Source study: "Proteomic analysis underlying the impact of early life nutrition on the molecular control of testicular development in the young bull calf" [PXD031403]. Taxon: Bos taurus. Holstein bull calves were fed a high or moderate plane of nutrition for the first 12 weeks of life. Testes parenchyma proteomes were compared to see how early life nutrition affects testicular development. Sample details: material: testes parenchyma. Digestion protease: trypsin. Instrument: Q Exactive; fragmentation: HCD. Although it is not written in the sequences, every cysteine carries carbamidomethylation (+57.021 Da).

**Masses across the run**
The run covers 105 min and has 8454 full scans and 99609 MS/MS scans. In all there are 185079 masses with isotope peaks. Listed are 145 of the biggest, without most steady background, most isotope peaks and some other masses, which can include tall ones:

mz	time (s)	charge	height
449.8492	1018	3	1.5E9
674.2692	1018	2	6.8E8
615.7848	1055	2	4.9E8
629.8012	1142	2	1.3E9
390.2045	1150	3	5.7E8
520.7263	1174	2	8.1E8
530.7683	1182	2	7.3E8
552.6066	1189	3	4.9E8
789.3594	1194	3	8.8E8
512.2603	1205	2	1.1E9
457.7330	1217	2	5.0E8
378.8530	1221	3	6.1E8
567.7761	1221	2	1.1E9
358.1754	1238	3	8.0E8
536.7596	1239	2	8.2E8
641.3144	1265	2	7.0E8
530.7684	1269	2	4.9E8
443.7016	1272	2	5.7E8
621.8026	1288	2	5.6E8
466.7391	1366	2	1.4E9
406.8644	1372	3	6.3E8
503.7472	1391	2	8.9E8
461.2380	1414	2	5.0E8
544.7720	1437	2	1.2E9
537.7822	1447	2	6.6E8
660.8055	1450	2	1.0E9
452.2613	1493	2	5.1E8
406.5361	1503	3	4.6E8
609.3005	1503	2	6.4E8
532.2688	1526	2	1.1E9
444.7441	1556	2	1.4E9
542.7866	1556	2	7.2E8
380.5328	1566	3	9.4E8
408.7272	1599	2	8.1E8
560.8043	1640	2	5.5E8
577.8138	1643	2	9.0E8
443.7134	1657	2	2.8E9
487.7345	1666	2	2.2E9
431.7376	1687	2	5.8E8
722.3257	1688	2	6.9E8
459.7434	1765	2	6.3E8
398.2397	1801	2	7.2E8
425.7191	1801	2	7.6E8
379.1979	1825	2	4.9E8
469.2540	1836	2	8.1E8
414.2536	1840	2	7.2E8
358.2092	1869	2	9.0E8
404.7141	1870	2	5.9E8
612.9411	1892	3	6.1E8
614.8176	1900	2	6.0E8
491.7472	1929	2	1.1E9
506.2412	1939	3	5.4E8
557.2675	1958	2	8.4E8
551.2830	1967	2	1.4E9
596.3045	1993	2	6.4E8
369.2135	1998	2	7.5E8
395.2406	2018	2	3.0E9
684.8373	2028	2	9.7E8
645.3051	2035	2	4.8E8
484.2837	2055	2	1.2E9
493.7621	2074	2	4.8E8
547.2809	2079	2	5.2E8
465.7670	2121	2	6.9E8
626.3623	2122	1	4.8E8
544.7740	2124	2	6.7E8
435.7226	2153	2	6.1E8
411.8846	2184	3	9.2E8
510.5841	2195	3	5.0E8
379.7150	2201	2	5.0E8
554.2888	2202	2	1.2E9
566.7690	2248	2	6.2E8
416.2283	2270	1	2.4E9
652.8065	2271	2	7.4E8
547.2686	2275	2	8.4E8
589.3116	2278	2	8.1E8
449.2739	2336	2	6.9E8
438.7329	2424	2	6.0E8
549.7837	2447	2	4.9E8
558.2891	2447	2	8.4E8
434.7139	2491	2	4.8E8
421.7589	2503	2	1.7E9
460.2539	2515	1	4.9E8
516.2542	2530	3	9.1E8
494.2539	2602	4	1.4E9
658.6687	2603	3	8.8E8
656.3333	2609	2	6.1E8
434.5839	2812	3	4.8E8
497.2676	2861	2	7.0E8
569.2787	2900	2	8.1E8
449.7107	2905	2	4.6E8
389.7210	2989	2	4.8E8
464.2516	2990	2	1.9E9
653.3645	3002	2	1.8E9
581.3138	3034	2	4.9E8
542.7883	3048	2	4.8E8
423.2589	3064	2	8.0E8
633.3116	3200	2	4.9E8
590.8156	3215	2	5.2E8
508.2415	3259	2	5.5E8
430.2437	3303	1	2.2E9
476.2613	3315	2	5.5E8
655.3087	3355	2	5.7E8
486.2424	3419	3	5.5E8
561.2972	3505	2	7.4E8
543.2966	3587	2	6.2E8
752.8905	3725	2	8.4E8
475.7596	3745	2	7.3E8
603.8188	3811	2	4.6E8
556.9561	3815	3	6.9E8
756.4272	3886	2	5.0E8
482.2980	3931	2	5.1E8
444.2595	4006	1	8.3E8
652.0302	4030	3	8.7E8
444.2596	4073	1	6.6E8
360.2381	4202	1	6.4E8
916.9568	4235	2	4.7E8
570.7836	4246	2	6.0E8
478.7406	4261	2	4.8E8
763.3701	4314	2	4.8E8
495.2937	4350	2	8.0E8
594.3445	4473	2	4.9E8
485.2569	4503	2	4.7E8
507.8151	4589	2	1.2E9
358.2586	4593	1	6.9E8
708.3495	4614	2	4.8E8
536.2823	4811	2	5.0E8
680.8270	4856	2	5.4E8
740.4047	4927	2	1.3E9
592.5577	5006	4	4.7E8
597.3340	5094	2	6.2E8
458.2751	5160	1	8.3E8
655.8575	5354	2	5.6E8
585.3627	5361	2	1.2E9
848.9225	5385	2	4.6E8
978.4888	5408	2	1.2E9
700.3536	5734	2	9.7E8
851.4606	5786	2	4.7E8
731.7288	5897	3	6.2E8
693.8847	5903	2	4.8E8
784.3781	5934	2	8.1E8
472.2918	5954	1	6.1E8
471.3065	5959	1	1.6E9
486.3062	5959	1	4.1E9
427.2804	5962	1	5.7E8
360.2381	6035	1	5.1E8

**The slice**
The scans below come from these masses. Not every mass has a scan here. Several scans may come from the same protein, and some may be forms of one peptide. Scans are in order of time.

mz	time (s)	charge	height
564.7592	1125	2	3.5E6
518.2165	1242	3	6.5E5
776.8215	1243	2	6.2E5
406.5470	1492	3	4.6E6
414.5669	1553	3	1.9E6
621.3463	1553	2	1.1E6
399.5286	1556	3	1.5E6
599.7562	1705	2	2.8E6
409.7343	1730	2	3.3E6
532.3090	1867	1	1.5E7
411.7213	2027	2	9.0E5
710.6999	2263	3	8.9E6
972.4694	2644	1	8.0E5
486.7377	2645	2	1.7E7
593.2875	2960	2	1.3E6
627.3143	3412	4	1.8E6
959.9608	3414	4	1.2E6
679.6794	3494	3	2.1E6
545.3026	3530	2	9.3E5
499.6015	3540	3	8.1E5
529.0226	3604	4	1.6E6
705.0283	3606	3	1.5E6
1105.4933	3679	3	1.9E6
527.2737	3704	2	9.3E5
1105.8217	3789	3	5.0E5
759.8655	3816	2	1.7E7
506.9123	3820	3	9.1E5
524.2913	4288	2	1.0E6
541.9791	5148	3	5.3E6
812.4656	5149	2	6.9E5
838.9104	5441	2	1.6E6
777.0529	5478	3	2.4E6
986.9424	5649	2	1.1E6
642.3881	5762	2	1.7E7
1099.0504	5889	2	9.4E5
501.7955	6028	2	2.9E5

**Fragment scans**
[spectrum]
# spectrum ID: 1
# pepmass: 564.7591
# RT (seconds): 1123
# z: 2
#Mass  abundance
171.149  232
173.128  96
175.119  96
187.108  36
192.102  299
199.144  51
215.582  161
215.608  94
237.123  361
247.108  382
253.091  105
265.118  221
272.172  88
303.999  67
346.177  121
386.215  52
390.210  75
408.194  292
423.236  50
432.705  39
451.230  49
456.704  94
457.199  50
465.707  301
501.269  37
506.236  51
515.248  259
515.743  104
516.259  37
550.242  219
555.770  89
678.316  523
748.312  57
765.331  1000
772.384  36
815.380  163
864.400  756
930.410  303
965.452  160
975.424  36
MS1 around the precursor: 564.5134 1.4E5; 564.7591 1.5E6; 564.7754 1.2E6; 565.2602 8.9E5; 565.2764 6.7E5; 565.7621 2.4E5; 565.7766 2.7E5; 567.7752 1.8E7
Proposed peptide: YTVSQCSQR
Posterior probability: 0.99
Protein: ferroxidase (CP, A0A3Q1NJB1)
Annotation:
y1 175.119
VS internal 187.108
a2 237.123
b2-H2O 247.108
b2 265.118
b3-H2O 346.177
y3 390.210
y7++ 432.705
y4 550.242
y6-NH3 748.312
y6 765.331
y7 864.400
y8 965.452
Probably mixed in: VVDHYENPR, 2+, precursor 564.78. Ions: b2 199.144, y2 272.172, y3 386.215, b4 451.230, y6 815.380, y7 930.410

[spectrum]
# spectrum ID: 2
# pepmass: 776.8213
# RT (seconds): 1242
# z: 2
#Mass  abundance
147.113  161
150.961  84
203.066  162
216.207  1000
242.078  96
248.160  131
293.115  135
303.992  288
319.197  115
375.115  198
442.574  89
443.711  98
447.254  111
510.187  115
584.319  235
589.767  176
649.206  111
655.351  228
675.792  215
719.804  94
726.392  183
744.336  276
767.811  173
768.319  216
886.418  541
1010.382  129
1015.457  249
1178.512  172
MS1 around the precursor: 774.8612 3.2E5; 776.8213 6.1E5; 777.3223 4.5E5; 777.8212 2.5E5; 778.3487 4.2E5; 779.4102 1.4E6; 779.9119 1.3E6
Proposed peptide: DSGDYECAAHQATK
Posterior probability: 0.99
Protein: Platelet-derived growth factor receptor alpha (PDGFRA, A0A3Q1ME99)
Annotation:
y1 147.113
b2 203.066
b3-H2O 242.078
y2 248.160
YE internal 293.115
y3 319.197
b4 375.115
y8++ 443.711
y4 447.254
y5 584.319
y10++ 589.767
b6-H2O 649.206
y6 655.351
y12++ 675.792
y7 726.392
prec-H2O++ 767.811
prec-NH3++ 768.319
y8 886.418
y9 1015.457
y10 1178.512

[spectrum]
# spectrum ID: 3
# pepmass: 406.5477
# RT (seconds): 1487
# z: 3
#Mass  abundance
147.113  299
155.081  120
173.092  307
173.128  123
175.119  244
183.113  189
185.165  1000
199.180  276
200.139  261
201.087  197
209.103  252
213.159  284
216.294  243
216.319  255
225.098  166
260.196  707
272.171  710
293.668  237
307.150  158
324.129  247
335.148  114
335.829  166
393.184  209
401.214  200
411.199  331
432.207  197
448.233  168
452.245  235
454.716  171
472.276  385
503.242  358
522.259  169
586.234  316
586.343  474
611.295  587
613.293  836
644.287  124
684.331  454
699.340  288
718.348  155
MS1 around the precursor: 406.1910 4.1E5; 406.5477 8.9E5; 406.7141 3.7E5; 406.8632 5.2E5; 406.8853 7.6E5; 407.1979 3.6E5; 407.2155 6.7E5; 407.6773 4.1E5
Proposed peptide: LVPSHAPDEPR
Posterior probability: 0.99
Protein: Hyaluronidase-2 (HYAL2, Q8SQG8)
Annotation:
y1 175.119
a2 185.165
HA internal 209.103
b2 213.159
SH internal 225.098
y2 272.171
y5++ 307.150
y9+++ 335.829
y3 401.214
y7++ 411.199
y8++ 454.716
y9++ 503.242
b10++ 522.259
y5 613.293
y6 684.331

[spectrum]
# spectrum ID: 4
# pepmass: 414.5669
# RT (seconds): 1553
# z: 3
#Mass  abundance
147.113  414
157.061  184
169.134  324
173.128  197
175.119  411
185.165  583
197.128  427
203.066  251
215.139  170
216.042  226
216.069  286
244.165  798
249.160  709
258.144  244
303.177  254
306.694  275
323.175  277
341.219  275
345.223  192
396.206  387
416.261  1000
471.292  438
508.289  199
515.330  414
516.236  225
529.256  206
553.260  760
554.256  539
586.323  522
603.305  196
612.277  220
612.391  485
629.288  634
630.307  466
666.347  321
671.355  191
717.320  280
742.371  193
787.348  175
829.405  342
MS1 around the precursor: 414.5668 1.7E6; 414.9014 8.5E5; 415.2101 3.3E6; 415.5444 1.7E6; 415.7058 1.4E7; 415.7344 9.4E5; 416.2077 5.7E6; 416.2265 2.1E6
Proposed peptide: KAEEATPVAAVR
Posterior probability: 0.99
Protein: Protein 4.1 (EPB41L3, E1B7S3)
Annotation:
y1 175.119
y6++ 306.694
VAAV internal 341.219
y3 345.223
y4 416.261
y5 515.330
b5 529.256
y6 612.391
b6 630.307

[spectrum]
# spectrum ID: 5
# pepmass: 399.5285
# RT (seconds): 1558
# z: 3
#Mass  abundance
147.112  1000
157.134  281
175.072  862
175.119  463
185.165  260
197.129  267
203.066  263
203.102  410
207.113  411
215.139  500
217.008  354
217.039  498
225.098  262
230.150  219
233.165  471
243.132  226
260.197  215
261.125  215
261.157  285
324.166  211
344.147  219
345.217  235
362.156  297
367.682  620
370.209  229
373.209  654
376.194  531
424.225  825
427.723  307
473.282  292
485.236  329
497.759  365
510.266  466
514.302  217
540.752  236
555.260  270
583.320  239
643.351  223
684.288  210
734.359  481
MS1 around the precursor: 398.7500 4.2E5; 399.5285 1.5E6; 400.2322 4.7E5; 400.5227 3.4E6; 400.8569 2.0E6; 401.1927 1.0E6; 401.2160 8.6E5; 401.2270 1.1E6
Proposed peptide: DSFLSHHPEK
Posterior probability: 0.99
Protein: Platelet-derived growth factor receptor alpha (PDGFRA, A0A3Q1ME99)
Annotation:
y1 147.112
a2 175.072
b2 203.066
y5++ 324.166
SHH-H2O internal 344.147
SHH internal 362.156
y6++ 367.682
y3 373.209
y7++ 424.225
y8++ 497.759
y4 510.266
y6 734.359

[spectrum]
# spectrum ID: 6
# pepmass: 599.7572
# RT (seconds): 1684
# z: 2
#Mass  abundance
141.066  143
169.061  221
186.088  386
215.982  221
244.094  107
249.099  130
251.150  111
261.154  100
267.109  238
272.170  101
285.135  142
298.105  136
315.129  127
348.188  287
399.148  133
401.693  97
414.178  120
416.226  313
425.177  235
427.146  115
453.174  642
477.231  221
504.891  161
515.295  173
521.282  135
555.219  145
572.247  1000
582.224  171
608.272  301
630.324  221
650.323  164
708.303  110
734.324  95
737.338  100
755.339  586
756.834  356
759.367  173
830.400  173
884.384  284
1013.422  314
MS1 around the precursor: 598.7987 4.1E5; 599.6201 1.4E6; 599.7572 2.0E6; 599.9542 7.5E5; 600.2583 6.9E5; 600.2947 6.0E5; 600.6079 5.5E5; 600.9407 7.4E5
Proposed peptide: ANEEFMESNK
Posterior probability: 0.99
Protein: ferroxidase (CP, A0A3Q1NJB1)
Annotation:
b2-NH3 169.061
b2 186.088
y2 261.154
b3-NH3 298.105
b3 315.129
y3 348.188
b4-NH3 427.146
y4 477.231
y5 608.272
y6-H2O 737.338
y6 755.339
y7 884.384
y8 1013.422
Probably mixed in: HLAAQESTEAEDVGSPR, 3+, precursor 599.62. Ions: b2 251.150, y2 272.170, y4 416.226, y5 515.295, b5 521.282, y6 630.324, b6 650.323, y7 759.367, y8 830.400

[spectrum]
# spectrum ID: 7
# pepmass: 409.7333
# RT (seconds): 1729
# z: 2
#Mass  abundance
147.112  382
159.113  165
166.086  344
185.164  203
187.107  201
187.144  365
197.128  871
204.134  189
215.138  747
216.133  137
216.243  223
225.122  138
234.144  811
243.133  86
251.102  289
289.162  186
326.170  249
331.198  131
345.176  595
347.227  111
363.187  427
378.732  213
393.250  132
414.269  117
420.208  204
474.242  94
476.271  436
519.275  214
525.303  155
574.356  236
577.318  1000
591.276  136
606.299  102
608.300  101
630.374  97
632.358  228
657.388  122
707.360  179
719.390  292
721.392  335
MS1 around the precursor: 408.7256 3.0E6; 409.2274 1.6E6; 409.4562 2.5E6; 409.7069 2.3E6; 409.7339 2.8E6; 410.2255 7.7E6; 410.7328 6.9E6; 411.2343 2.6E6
Proposed peptide: VSLVTDGK
Posterior probability: 0.99
Protein: E3 ubiquitin-protein ligase ZFP91 (ZFP91, F1MV04)
Annotation:
y1 147.112
a2 159.113
b2 187.107
y2 204.134
y4 420.208
y5 519.275
y6 632.358
y7 719.390

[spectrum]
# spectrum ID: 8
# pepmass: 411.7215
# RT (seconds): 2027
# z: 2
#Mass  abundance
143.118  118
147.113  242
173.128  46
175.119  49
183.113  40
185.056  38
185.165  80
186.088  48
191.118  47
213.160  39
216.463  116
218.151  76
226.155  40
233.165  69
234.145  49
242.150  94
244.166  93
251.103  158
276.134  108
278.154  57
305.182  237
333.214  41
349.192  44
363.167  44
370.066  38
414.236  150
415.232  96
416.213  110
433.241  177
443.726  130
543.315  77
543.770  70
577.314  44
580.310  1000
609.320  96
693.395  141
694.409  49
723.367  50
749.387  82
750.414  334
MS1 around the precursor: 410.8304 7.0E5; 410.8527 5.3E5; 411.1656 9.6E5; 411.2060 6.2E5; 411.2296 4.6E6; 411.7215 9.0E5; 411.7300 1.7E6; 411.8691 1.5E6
Proposed peptide: VNFEVSK
Posterior probability: 0.90
Protein: Caspase-8 (CASP8, Q2LGB8)
Annotation:
y1 147.113
y2 234.145
y3 333.214
y5 609.320
y6 723.367

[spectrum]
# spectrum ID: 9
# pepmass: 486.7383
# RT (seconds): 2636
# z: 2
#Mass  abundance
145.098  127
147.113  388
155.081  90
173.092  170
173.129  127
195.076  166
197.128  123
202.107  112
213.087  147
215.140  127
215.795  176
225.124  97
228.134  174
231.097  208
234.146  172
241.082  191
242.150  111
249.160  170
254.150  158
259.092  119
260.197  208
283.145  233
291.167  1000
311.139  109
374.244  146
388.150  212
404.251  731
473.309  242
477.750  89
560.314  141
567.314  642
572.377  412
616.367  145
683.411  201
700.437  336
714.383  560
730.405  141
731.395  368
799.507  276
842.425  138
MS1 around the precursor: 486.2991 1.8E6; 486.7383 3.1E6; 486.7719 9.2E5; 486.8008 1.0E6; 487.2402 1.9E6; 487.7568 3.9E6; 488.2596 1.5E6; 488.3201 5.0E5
Proposed peptide: EEFYIGSK
Posterior probability: 0.99
Protein: ferroxidase (CP, A0A3Q1NJB1)
Annotation:
y1 147.113
a2 231.097
y2 234.146
b2-H2O 241.082
b2 259.092
FY-CO internal 283.145
y3 291.167
FY internal 311.139
b3-H2O 388.150
y4 404.251
y5 567.314
y6 714.383
Probably mixed in: ATVQVVGGLK, 2+, precursor 486.30. Ions: b2 173.092, y2 260.197, y5 473.309, y6 572.377, y7 700.437, y8 799.507

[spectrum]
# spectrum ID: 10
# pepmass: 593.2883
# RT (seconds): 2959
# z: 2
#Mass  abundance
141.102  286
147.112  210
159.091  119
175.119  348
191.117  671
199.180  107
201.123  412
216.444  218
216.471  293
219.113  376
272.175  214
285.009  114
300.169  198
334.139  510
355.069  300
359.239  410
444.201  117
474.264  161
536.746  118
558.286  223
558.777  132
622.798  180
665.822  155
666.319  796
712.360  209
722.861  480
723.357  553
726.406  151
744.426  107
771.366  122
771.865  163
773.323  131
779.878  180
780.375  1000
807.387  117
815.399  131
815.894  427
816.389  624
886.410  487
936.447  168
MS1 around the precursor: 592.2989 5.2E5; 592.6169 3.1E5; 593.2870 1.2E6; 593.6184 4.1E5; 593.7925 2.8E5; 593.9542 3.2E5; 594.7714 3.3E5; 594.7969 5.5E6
Proposed peptide: IWLDDVHCK
Posterior probability: 0.90
Protein: CD5 molecule like (CD5L, A6QNW7)
Annotation:
y1 147.112
imm W 159.091
a2 272.175
b2 300.169
y3 444.201
y8++ 536.746
y6 773.323
y7 886.410

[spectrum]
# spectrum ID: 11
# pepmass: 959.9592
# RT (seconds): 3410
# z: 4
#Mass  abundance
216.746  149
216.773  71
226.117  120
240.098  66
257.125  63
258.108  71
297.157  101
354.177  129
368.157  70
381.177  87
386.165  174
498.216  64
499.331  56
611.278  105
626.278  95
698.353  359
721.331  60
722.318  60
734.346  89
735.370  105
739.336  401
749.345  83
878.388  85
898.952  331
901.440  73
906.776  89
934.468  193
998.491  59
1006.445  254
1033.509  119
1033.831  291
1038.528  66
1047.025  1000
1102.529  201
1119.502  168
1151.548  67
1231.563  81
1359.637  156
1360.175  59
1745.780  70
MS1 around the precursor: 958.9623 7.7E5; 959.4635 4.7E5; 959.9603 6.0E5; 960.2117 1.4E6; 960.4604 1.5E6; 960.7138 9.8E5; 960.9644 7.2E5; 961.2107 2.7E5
Proposed peptide: EGAQPGAQPGPEPAAEEQPQAPEQFEEAAAHSTPVRK
Posterior probability: 0.90
Protein: Protein 4.1 (EPB41L3, E1B7S3)
Annotation:
QP internal 226.117
b3-H2O 240.098
GAQ internal 257.125
b3 258.108
AQP internal 297.157
QPQ internal 354.177
b4-H2O 368.157
PGPE internal 381.177
b4 386.165
PAAEE internal 498.216
y4 499.331
b7 611.278
PAAEEQ internal 626.278
y19+++ 698.353
b8-H2O 721.331
b8-NH3 722.318
b8 739.336
y16++ 898.952
y25+++ 906.776
y17++ 934.468
y18++ 998.491
y29+++ 1033.509
y19-NH3++ 1038.528
y19++ 1047.025
y20-NH3++ 1102.529
b12 1119.502
y22-NH3++ 1231.563
y25++ 1359.637

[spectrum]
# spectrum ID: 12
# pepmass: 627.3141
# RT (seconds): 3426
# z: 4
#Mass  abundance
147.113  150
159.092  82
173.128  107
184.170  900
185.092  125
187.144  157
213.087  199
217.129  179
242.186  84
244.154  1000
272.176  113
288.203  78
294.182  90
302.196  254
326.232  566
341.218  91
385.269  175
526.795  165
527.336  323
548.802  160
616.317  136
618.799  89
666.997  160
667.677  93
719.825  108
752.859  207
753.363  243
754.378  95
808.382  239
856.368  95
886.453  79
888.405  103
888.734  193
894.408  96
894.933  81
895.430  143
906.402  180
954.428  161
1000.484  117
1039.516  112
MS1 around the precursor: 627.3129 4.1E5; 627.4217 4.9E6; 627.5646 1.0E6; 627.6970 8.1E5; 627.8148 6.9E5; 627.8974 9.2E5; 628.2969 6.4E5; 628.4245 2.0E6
Proposed peptide: VSSAYPLGVQGSEPHDHAGSLELR
Posterior probability: 0.60
Other contenders: other - 0.40
Protein: Arf-GAP with Rho-GAP domain, ANK repeat and PH domain-containing protein 1 (ARAP1, A0AAA9SWJ0), if the peptide is right
Annotation:
y2 288.203
y11++ 616.317
y19+++ 666.997
y14++ 752.859
y14++ isotope 753.363
y15-NH3++ 808.382
y17++ 894.933
y17++ isotope 895.430

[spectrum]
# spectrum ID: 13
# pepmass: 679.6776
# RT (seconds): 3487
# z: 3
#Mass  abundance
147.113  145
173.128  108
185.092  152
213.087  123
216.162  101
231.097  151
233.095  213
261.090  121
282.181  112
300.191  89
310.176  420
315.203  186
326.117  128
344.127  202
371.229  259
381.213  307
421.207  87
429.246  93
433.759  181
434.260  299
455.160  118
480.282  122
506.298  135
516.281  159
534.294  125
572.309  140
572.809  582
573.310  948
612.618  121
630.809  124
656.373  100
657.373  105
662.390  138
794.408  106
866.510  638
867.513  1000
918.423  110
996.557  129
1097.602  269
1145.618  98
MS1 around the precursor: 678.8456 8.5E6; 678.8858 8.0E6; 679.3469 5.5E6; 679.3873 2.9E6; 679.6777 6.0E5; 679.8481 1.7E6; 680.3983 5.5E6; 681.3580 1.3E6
Proposed peptide: ELHHLQEQNLSNAFLDK with an M+1 precursor
Posterior probability: 0.50
Other contenders: other - 0.50
Protein: ferroxidase (CP, A0A3Q1NJB1), if the peptide is right
Annotation:
y1 147.113
y11-H2O++ 630.809
y7 794.408

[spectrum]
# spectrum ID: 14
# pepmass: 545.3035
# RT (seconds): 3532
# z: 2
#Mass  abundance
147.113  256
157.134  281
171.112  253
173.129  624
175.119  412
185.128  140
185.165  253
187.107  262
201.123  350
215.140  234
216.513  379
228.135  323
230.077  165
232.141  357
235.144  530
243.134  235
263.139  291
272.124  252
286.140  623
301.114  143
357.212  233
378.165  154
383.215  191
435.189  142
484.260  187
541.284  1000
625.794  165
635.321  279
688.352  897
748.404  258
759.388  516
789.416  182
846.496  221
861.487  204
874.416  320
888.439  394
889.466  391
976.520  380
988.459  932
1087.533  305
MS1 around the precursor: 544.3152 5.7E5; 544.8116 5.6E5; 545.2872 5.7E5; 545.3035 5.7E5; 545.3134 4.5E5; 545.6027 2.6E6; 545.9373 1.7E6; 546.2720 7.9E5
Proposed peptide: ISDLCVALAK
Posterior probability: 0.90
Protein: Ubiquitin carboxyl-terminal hydrolase (USP11, F6RW79)
Annotation:
y1 147.113
a2 173.129
b2 201.123
y8 889.466
y9 976.520
Probably mixed in: LGDVYVNDAFGTAHR, 3+, precursor 545.60. Ions: b2 171.112, y1 175.119, b3 286.140, y3 383.215, y4 484.260, y5 541.284, y6 688.352, y7 759.388, y8 874.416, y9 988.459, y10 1087.533

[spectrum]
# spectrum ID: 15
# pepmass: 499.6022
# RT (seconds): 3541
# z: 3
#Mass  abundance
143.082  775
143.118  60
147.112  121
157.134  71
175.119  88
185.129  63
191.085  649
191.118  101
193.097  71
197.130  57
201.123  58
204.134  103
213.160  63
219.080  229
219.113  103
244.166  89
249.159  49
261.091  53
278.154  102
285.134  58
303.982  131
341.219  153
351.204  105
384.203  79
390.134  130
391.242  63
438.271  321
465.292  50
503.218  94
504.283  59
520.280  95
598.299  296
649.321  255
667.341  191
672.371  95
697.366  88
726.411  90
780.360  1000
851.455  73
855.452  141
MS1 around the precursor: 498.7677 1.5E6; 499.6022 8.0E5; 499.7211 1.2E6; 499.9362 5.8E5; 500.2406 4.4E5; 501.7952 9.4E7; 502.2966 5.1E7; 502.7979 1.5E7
Proposed peptide: HFVVDVQAYPPPK
Posterior probability: 0.99
Protein: Platelet-derived growth factor receptor alpha (PDGFRA, A0A3Q1ME99)
Annotation:
y1 147.112
y2 244.166
b2 285.134
y3 341.219
b3 384.203
y4 438.271
b5 598.299
y6 672.371
b6 697.366

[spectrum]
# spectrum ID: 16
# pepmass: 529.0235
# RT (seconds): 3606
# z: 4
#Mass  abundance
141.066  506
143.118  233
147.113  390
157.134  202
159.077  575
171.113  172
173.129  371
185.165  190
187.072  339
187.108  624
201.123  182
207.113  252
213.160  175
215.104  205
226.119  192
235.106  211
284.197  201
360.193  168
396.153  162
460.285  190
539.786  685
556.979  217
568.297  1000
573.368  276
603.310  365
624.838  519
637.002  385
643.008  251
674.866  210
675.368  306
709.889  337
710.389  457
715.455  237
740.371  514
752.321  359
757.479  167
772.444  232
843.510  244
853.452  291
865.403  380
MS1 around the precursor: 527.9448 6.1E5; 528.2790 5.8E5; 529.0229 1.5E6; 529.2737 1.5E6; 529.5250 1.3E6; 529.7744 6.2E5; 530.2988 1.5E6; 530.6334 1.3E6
Proposed peptide: GEEEHLGILGPQLHANVGDK
Posterior probability: 0.99
Protein: ferroxidase (CP, A0A3Q1NJB1)
Annotation:
LG-CO internal 143.118
y1 147.113
a2 159.077
LG internal 171.113
b2 187.072
PQ internal 226.119
LGI internal 284.197
y10+++ 360.193
EEH internal 396.153
y10++ 539.786
y16+++ 556.979
y11++ 568.297
y6 603.310
y12++ 624.838
y18+++ 643.008
y14++ 709.889
y14++ isotope 710.389
y7 740.371
b7 752.321
y8 853.452
b8 865.403

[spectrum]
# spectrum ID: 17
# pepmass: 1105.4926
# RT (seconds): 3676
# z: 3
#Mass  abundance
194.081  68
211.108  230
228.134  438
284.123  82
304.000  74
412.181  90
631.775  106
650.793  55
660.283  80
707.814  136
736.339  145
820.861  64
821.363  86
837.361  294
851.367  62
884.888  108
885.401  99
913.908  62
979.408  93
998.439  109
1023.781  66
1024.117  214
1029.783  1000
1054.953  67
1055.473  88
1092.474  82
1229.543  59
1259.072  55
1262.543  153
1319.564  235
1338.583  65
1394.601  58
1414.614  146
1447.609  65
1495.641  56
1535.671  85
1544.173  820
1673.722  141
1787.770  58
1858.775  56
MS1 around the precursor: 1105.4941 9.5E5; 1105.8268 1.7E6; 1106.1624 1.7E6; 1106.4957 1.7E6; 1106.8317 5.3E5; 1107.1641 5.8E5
Proposed peptide: VQPGEQCMYILHANPEQGPGQEDSNCVTR
Posterior probability: 0.90
Protein: ferroxidase (CP, A0A3Q1NJB1)
Annotation:
b2-NH3 211.108
b2 228.134
PGE internal 284.123
QPGE internal 412.181
y11++ 631.775
y12++ 660.283
y6 736.339
y15++ 837.361
y7 851.367
y27+++ 1029.783
y11 1262.543
y12 1319.564
y23++ 1338.583
y13 1447.609
y26++ 1495.641
y27-NH3++ 1535.671
y27++ 1544.173
y15 1673.722
y16 1787.770

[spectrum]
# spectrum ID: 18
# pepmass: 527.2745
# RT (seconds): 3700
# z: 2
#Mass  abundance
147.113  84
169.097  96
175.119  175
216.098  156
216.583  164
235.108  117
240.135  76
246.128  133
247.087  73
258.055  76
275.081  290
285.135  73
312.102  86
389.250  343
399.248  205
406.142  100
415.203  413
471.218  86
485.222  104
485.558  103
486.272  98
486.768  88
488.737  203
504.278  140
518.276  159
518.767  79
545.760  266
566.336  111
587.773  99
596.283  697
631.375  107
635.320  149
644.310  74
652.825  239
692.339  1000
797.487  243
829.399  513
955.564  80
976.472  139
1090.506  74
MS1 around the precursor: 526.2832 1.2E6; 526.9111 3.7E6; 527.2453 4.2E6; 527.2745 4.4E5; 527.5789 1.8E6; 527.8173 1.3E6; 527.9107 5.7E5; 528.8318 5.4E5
Proposed peptide: QFM[+15.9949]LETLR
Posterior probability: 0.90
Protein: Hyaluronidase-2 (HYAL2, Q8SQG8)
Annotation:
y1 175.119
y3 389.250
b3-NH3 406.142
prec-H2O++ 518.276
prec-NH3++ 518.767
y5 631.375
Probably mixed in: NCLTNFHGMDLTR, 3+, precursor 526.91. Ions: b2 275.081, y4 504.278, y5 635.320, y6 692.339, y7 829.399, y8 976.472, y9 1090.506

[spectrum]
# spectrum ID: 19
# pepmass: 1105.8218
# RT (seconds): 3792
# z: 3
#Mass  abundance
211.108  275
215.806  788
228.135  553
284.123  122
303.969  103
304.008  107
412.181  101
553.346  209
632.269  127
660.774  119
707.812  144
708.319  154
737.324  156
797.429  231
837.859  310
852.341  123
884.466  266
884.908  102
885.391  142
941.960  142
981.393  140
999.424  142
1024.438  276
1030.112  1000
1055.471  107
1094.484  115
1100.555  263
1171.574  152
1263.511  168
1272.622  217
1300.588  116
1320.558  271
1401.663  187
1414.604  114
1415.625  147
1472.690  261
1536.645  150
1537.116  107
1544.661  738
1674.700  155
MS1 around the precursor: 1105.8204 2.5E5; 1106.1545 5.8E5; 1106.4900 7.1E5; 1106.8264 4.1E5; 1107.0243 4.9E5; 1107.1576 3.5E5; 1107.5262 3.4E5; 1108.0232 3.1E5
Relative to scan 17, the neutral mass is about 0.99 Da heavier. Shared peaks include that scan's b2. Moved by the same mass, divided by the ion's charge: scan 17's y6 to 737.324, y7 to 852.341, y11 to 1263.511, y11++ to 632.269, y12 to 1320.558.
Proposed peptide: VQPGEQCMYILHANPEQGPGQEDSN[+0.9840]CVTR
Posterior probability: 0.80
Other contenders: other - 0.20
Protein: ferroxidase (CP, A0A3Q1NJB1), if the peptide is right
Annotation:
b2-NH3 211.108
b2 228.135
PGE internal 284.123
QPGE internal 412.181
y11++ 632.269
y12++ 660.774
y6 737.324
y15++ 837.859
y7 852.341
y8 981.393
y27+++ 1030.112
y19++ 1055.471
y11 1263.511
y12 1320.558
y27++ 1544.661
y15 1674.700

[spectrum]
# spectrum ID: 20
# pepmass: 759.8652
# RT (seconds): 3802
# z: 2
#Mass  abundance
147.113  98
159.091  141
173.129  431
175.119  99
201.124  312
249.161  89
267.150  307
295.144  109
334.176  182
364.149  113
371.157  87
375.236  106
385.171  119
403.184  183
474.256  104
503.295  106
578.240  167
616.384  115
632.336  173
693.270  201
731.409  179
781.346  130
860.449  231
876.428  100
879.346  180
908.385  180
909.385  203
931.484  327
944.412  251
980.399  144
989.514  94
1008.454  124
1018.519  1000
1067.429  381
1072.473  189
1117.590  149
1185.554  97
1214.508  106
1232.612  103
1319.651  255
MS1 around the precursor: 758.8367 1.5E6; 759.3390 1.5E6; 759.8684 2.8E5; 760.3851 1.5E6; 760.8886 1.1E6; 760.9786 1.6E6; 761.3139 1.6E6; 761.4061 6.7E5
Proposed peptide: AVYLQYTDENFR
Posterior probability: 0.90
Protein: ferroxidase (CP, A0A3Q1NJB1)
Annotation:
y1 175.119
b3 334.176
y6 781.346
y7 944.412
y8 1072.473
y9 1185.554
Probably mixed in: SLSDVSAEDIQSLR, 2+, precursor 760.38. Ions: b2 201.124, y3 375.236, b4 403.184, y4 503.295, y6 731.409, y7 860.449, y8 931.484, y9 1018.519, y10 1117.590, y11 1232.612, y12 1319.651

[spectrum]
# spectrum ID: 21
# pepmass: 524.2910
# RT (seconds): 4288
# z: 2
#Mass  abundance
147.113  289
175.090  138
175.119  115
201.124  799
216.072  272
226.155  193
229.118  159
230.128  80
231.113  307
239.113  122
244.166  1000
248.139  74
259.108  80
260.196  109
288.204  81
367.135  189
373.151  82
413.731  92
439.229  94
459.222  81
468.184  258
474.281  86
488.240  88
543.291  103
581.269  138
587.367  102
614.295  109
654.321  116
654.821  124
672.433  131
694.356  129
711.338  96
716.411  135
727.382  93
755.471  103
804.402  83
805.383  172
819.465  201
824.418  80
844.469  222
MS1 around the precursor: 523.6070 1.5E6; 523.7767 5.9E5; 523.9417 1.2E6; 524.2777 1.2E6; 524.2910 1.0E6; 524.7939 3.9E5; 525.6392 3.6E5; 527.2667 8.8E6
Proposed peptide: DIM[+15.9949]DALILK
Posterior probability: 0.98
Protein: Leucine-rich repeat-containing protein 47 (LRRC47, A6QR01)
Annotation:
y1 147.113
a2 201.124
b2 229.118
y2 260.196
y6 672.433
y7-CH4SO 755.471
y7 819.465
Probably mixed in: AMQELWLR, 2+, precursor 523.78. Ions: y1 175.119, y2 288.204, y3 474.281, y4 587.367, y5 716.411, y6 844.469

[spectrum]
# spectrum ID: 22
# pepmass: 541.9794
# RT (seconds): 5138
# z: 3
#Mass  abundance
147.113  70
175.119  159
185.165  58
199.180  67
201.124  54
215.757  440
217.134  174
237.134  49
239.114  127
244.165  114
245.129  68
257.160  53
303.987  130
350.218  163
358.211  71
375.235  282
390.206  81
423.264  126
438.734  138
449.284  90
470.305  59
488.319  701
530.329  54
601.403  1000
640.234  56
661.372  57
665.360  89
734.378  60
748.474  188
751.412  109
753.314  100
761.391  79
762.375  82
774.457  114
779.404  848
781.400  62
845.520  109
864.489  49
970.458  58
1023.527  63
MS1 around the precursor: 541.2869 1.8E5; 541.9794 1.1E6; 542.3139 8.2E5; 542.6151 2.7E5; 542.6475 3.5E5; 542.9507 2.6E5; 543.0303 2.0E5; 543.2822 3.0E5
Proposed peptide: VLHVSENPFLLTVR
Posterior probability: 0.99
Protein: Leucine-rich repeat-containing protein 47 (LRRC47, A6QR01)
Annotation:
y1 175.119
a2 185.165
TV internal 201.124
PF-CO internal 217.134
HV internal 237.134
PF internal 245.129
y2-NH3 257.160
b3 350.218
y3-NH3 358.211
y3 375.235
b7++ 390.206
y7++ 423.264
b8++ 438.734
b4 449.284
y4-H2O 470.305
y4 488.319
y5 601.403
b6 665.360
y6 748.474
a7 751.412
b7-H2O 761.391
b7-NH3 762.375
b7 779.404
y7 845.520
b9 1023.527

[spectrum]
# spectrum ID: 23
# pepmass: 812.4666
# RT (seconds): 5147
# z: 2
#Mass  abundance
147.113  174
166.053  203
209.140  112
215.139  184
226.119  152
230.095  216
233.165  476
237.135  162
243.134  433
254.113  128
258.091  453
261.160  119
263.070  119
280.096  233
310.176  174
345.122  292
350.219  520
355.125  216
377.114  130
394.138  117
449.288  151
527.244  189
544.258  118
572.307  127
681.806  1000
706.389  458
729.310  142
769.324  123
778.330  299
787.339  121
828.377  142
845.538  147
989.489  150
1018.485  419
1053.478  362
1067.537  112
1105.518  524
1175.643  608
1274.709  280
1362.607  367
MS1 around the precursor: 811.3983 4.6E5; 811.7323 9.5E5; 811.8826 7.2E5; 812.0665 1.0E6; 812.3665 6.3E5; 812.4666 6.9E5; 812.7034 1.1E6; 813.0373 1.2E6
Proposed peptide: VLHVSENPFLLTVR
Posterior probability: 0.90
Protein: Leucine-rich repeat-containing protein 47 (LRRC47, A6QR01)
Annotation:
b3 350.219
b4 449.288
y12++ 706.389
y10 1175.643
y11 1274.709
Probably mixed in: FIPCSPFSDYVYK, 2+, precursor 811.88. Ions: y1 147.113, b2 261.160, y2 310.176, y4 572.307, y8 1018.485, y9 1105.518, y11 1362.607

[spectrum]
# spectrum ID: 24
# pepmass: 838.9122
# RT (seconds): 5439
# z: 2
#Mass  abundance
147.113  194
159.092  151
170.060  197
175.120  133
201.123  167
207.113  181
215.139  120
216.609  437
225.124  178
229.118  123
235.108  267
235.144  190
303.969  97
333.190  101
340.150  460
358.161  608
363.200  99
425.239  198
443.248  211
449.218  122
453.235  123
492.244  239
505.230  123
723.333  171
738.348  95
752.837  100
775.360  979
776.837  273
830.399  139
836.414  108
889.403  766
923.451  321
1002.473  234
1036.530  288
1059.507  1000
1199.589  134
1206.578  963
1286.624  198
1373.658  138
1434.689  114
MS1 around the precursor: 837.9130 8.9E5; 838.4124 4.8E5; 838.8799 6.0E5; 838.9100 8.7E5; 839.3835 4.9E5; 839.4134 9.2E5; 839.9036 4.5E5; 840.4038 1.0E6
Proposed peptide: ELDIFGLNPADESTR
Posterior probability: 0.99
Protein: Platelet-derived growth factor receptor alpha (PDGFRA, A0A3Q1ME99)
Annotation:
y1 175.120
LD-CO internal 201.123
a2 215.139
b2-H2O 225.124
LD internal 229.118
b3-H2O 340.150
b3 358.161
y3 363.200
b4-H2O 453.235
y4 492.244
y7 775.360
prec-NH3++ 830.399
y8 889.403
y10 1059.507
y11 1206.578
y13 1434.689
Probably mixed in: YAASSYLSLTSSDWK, 2+, precursor 839.90. Ions: y1 147.113, b2 235.108, y6 723.333, y7 836.414, y8 923.451, y9 1036.530, y11 1286.624, y12 1373.658

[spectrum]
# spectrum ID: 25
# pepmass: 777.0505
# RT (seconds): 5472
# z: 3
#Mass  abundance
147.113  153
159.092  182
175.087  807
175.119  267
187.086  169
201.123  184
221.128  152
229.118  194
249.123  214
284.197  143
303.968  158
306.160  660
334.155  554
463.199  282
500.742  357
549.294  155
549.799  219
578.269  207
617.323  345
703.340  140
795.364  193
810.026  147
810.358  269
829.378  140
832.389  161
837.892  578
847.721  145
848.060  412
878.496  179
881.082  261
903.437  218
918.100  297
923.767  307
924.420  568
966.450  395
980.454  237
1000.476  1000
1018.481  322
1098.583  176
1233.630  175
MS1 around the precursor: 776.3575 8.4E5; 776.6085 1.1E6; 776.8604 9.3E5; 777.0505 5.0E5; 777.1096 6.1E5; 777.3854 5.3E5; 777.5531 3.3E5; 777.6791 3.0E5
Proposed peptide: TLDLSNNQLSEIPAELADCPK with an M+1 precursor
Posterior probability: 0.60
Other contenders: TLDLSNN[+0.9840]QLSEIPAELADCPK - 0.05; TLDLSN[+0.9840]NQLSEIPAELADCPK - 0.05; other - 0.30
Protein: Leucine-rich repeat-containing protein 47 (LRRC47, A6QR01), if the peptide is right
Annotation, assuming the first:
y1 147.113
y9++ 500.742
y6 703.340
y7 832.389
y9 1000.476

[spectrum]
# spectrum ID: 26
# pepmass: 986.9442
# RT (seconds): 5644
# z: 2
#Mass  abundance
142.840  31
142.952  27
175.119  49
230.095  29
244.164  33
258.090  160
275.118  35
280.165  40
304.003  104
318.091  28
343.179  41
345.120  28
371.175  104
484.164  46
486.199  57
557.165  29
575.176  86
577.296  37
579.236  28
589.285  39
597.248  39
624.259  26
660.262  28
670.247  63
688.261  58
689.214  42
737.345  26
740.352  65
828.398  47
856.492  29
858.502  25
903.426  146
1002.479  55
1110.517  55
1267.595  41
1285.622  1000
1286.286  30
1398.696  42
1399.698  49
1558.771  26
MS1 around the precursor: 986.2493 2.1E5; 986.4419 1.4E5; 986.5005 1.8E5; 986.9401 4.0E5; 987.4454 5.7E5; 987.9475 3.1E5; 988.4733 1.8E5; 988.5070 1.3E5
Proposed peptide: DDSPCIPWVYYSTVDR
Posterior probability: 0.99
Protein: ferroxidase (CP, A0A3Q1NJB1)
Annotation:
y1 175.119
PC-CO internal 230.095
PC internal 258.090
b3 318.091
SPC internal 345.120
PCI internal 371.175
b5-H2O 557.165
b5 575.176
y5 577.296
a6 660.262
b6-H2O 670.247
b6 688.261
y6 740.352
y13++ 828.398
y7 903.426
y8 1002.479
y10-H2O 1267.595
y10 1285.622
y11 1398.696
y11 isotope 1399.698

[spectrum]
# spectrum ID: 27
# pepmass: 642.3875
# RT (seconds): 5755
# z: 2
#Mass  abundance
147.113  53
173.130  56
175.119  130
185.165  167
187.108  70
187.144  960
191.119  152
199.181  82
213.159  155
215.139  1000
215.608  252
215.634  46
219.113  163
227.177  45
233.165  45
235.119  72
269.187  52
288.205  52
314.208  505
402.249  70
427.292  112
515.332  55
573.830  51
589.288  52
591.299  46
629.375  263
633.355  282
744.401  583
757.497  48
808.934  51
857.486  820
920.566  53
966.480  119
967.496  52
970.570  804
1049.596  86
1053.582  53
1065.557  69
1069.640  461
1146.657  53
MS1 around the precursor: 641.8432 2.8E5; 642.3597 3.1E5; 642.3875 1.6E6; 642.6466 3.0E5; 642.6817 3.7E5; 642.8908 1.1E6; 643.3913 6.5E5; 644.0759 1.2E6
Proposed peptide: TLVLLDNLNLR
Posterior probability: 0.99
Protein: Dolichyl-diphosphooligosaccharide--protein glycosyltransferase 48 kDa subunit (DDOST, A6QPY0)
Annotation:
y1 175.119
LV-CO internal 185.165
a2 187.144
LL-CO internal 199.181
LV internal 213.159
b2 215.139
LL internal 227.177
y2 288.205
b3 314.208
y3 402.249
b4 427.292
y4 515.332
y5 629.375
y6 744.401
y7 857.486
y8 970.570
y9 1069.640

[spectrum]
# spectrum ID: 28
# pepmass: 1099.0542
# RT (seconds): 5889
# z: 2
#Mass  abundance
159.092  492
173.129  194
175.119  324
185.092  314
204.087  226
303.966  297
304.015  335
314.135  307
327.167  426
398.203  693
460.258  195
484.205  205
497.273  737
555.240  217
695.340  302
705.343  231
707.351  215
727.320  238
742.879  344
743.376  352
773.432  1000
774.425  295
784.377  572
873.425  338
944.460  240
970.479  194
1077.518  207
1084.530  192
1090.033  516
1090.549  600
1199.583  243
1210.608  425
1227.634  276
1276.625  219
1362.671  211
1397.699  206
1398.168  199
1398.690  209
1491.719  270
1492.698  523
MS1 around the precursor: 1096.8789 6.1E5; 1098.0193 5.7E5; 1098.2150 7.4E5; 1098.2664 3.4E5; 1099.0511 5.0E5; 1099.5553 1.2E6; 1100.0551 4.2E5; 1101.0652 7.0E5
Proposed peptide: [+42.0106]-AAAAAVSEAWPELDLAERER
Posterior probability: 0.90
Protein: Leucine-rich repeat-containing protein 47 (LRRC47, A6QR01)
Annotation:
imm W 159.092
y1 175.119
b2 185.092
b4 327.167
b5 398.203
y3 460.258
b6 497.273
b8-H2O 695.340
y12++ 742.879
y12++ isotope 743.376
y6 773.432
b9 784.377
prec-H2O++ 1090.033
y10-NH3 1210.608
y10 1227.634

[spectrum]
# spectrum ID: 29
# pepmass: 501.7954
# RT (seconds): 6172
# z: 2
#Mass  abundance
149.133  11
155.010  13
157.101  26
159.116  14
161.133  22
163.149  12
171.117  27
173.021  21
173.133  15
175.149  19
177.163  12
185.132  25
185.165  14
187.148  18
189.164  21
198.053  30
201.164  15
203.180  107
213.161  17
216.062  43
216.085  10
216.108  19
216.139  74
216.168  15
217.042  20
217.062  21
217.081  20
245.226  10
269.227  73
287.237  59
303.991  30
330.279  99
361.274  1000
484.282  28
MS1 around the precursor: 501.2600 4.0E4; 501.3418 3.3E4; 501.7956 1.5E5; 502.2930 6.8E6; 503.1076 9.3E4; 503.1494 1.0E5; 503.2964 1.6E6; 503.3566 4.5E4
Proposed peptide: no peptide assigned

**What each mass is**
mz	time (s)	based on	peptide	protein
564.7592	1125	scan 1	YTVSQCSQR	ferroxidase (A0A3Q1NJB1)
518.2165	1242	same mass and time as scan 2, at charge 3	DSGDYECAAHQATK	PDGFRA
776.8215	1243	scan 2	DSGDYECAAHQATK	PDGFRA
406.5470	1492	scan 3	LVPSHAPDEPR	HYAL2
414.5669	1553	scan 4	KAEEATPVAAVR	EPB41L3
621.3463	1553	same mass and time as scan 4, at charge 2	KAEEATPVAAVR	EPB41L3
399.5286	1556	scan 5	DSFLSHHPEK	PDGFRA
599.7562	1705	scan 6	ANEEFMESNK	ferroxidase (A0A3Q1NJB1)
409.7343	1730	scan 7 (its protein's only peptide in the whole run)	VSLVTDGK	ZFP91 (rests on one peptide)
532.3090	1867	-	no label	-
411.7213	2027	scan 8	VNFEVSK	CASP8
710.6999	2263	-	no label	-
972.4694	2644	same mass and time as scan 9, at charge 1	EEFYIGSK	ferroxidase (A0A3Q1NJB1)
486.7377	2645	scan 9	EEFYIGSK	ferroxidase (A0A3Q1NJB1)
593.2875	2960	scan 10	IWLDDVHCK	CD5L
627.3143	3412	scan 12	VSSAYPLGVQGSEPHDHAGSLELR (uncertain)	ARAP1, if the peptide is right
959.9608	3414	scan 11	EGAQPGAQPGPEPAAEEQPQAPEQFEEAAAHSTPVRK	EPB41L3
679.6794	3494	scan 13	ELHHLQEQNLSNAFLDK with an M+1 precursor (only a guess)	ferroxidase (A0A3Q1NJB1), if the peptide is right
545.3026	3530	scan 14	ISDLCVALAK	USP11
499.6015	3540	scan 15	HFVVDVQAYPPPK	PDGFRA
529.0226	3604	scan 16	GEEEHLGILGPQLHANVGDK	ferroxidase (A0A3Q1NJB1)
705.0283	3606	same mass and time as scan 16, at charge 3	GEEEHLGILGPQLHANVGDK	ferroxidase (A0A3Q1NJB1)
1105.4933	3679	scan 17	VQPGEQCMYILHANPEQGPGQEDSNCVTR	ferroxidase (A0A3Q1NJB1)
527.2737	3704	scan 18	QFM[+15.9949]LETLR	HYAL2
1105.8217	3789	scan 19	VQPGEQCMYILHANPEQGPGQEDSN[+0.9840]CVTR (uncertain)	ferroxidase (A0A3Q1NJB1), if the peptide is right
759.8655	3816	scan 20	AVYLQYTDENFR	ferroxidase (A0A3Q1NJB1)
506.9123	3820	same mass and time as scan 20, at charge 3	AVYLQYTDENFR	ferroxidase (A0A3Q1NJB1)
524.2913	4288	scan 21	DIM[+15.9949]DALILK	LRRC47
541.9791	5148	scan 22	VLHVSENPFLLTVR	LRRC47
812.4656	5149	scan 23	VLHVSENPFLLTVR	LRRC47
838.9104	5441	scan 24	ELDIFGLNPADESTR	PDGFRA
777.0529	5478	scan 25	TLDLSNNQLSEIPAELADCPK with an M+1 precursor (uncertain)	LRRC47, if the peptide is right
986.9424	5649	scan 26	DDSPCIPWVYYSTVDR	ferroxidase (A0A3Q1NJB1)
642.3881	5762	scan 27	TLVLLDNLNLR	DDOST
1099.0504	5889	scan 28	[+42.0106]-AAAAAVSEAWPELDLAERER	LRRC47
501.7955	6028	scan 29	no label	-

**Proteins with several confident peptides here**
- Scans 1, 6, 9, 16, 17, 20 and 26: 7 peptides of ferroxidase (CP, A0A3Q1NJB1). These scans cover residues 70-81, 149-177, 708-716, 766-773, 795-814, 865-880 and 943-952 of its 1060 residues. Scans 13 and 19 may belong here too.
- Scans 2, 5, 15 and 24: 4 peptides of Platelet-derived growth factor receptor alpha (PDGFRA, A0A3Q1ME99). These scans cover residues 284-297, 334-346, 691-700 and 704-718 of its 1098 residues.
- Scans 3 and 18: 2 peptides of Hyaluronidase-2 (HYAL2, Q8SQG8). These scans cover residues 188-195 and 399-409 of its 473 residues.
- Scans 4 and 11: 2 peptides of Protein 4.1 (EPB41L3, E1B7S3). These scans cover residues 26-62 and 489-500 of its 1095 residues.
- Scans 21, 22, 23 and 28: 3 peptides of Leucine-rich repeat-containing protein 47 (LRRC47, A6QR01). These scans cover residues 2-21, 309-322 and 492-500 of its 581 residues. Scan 25 may belong here too.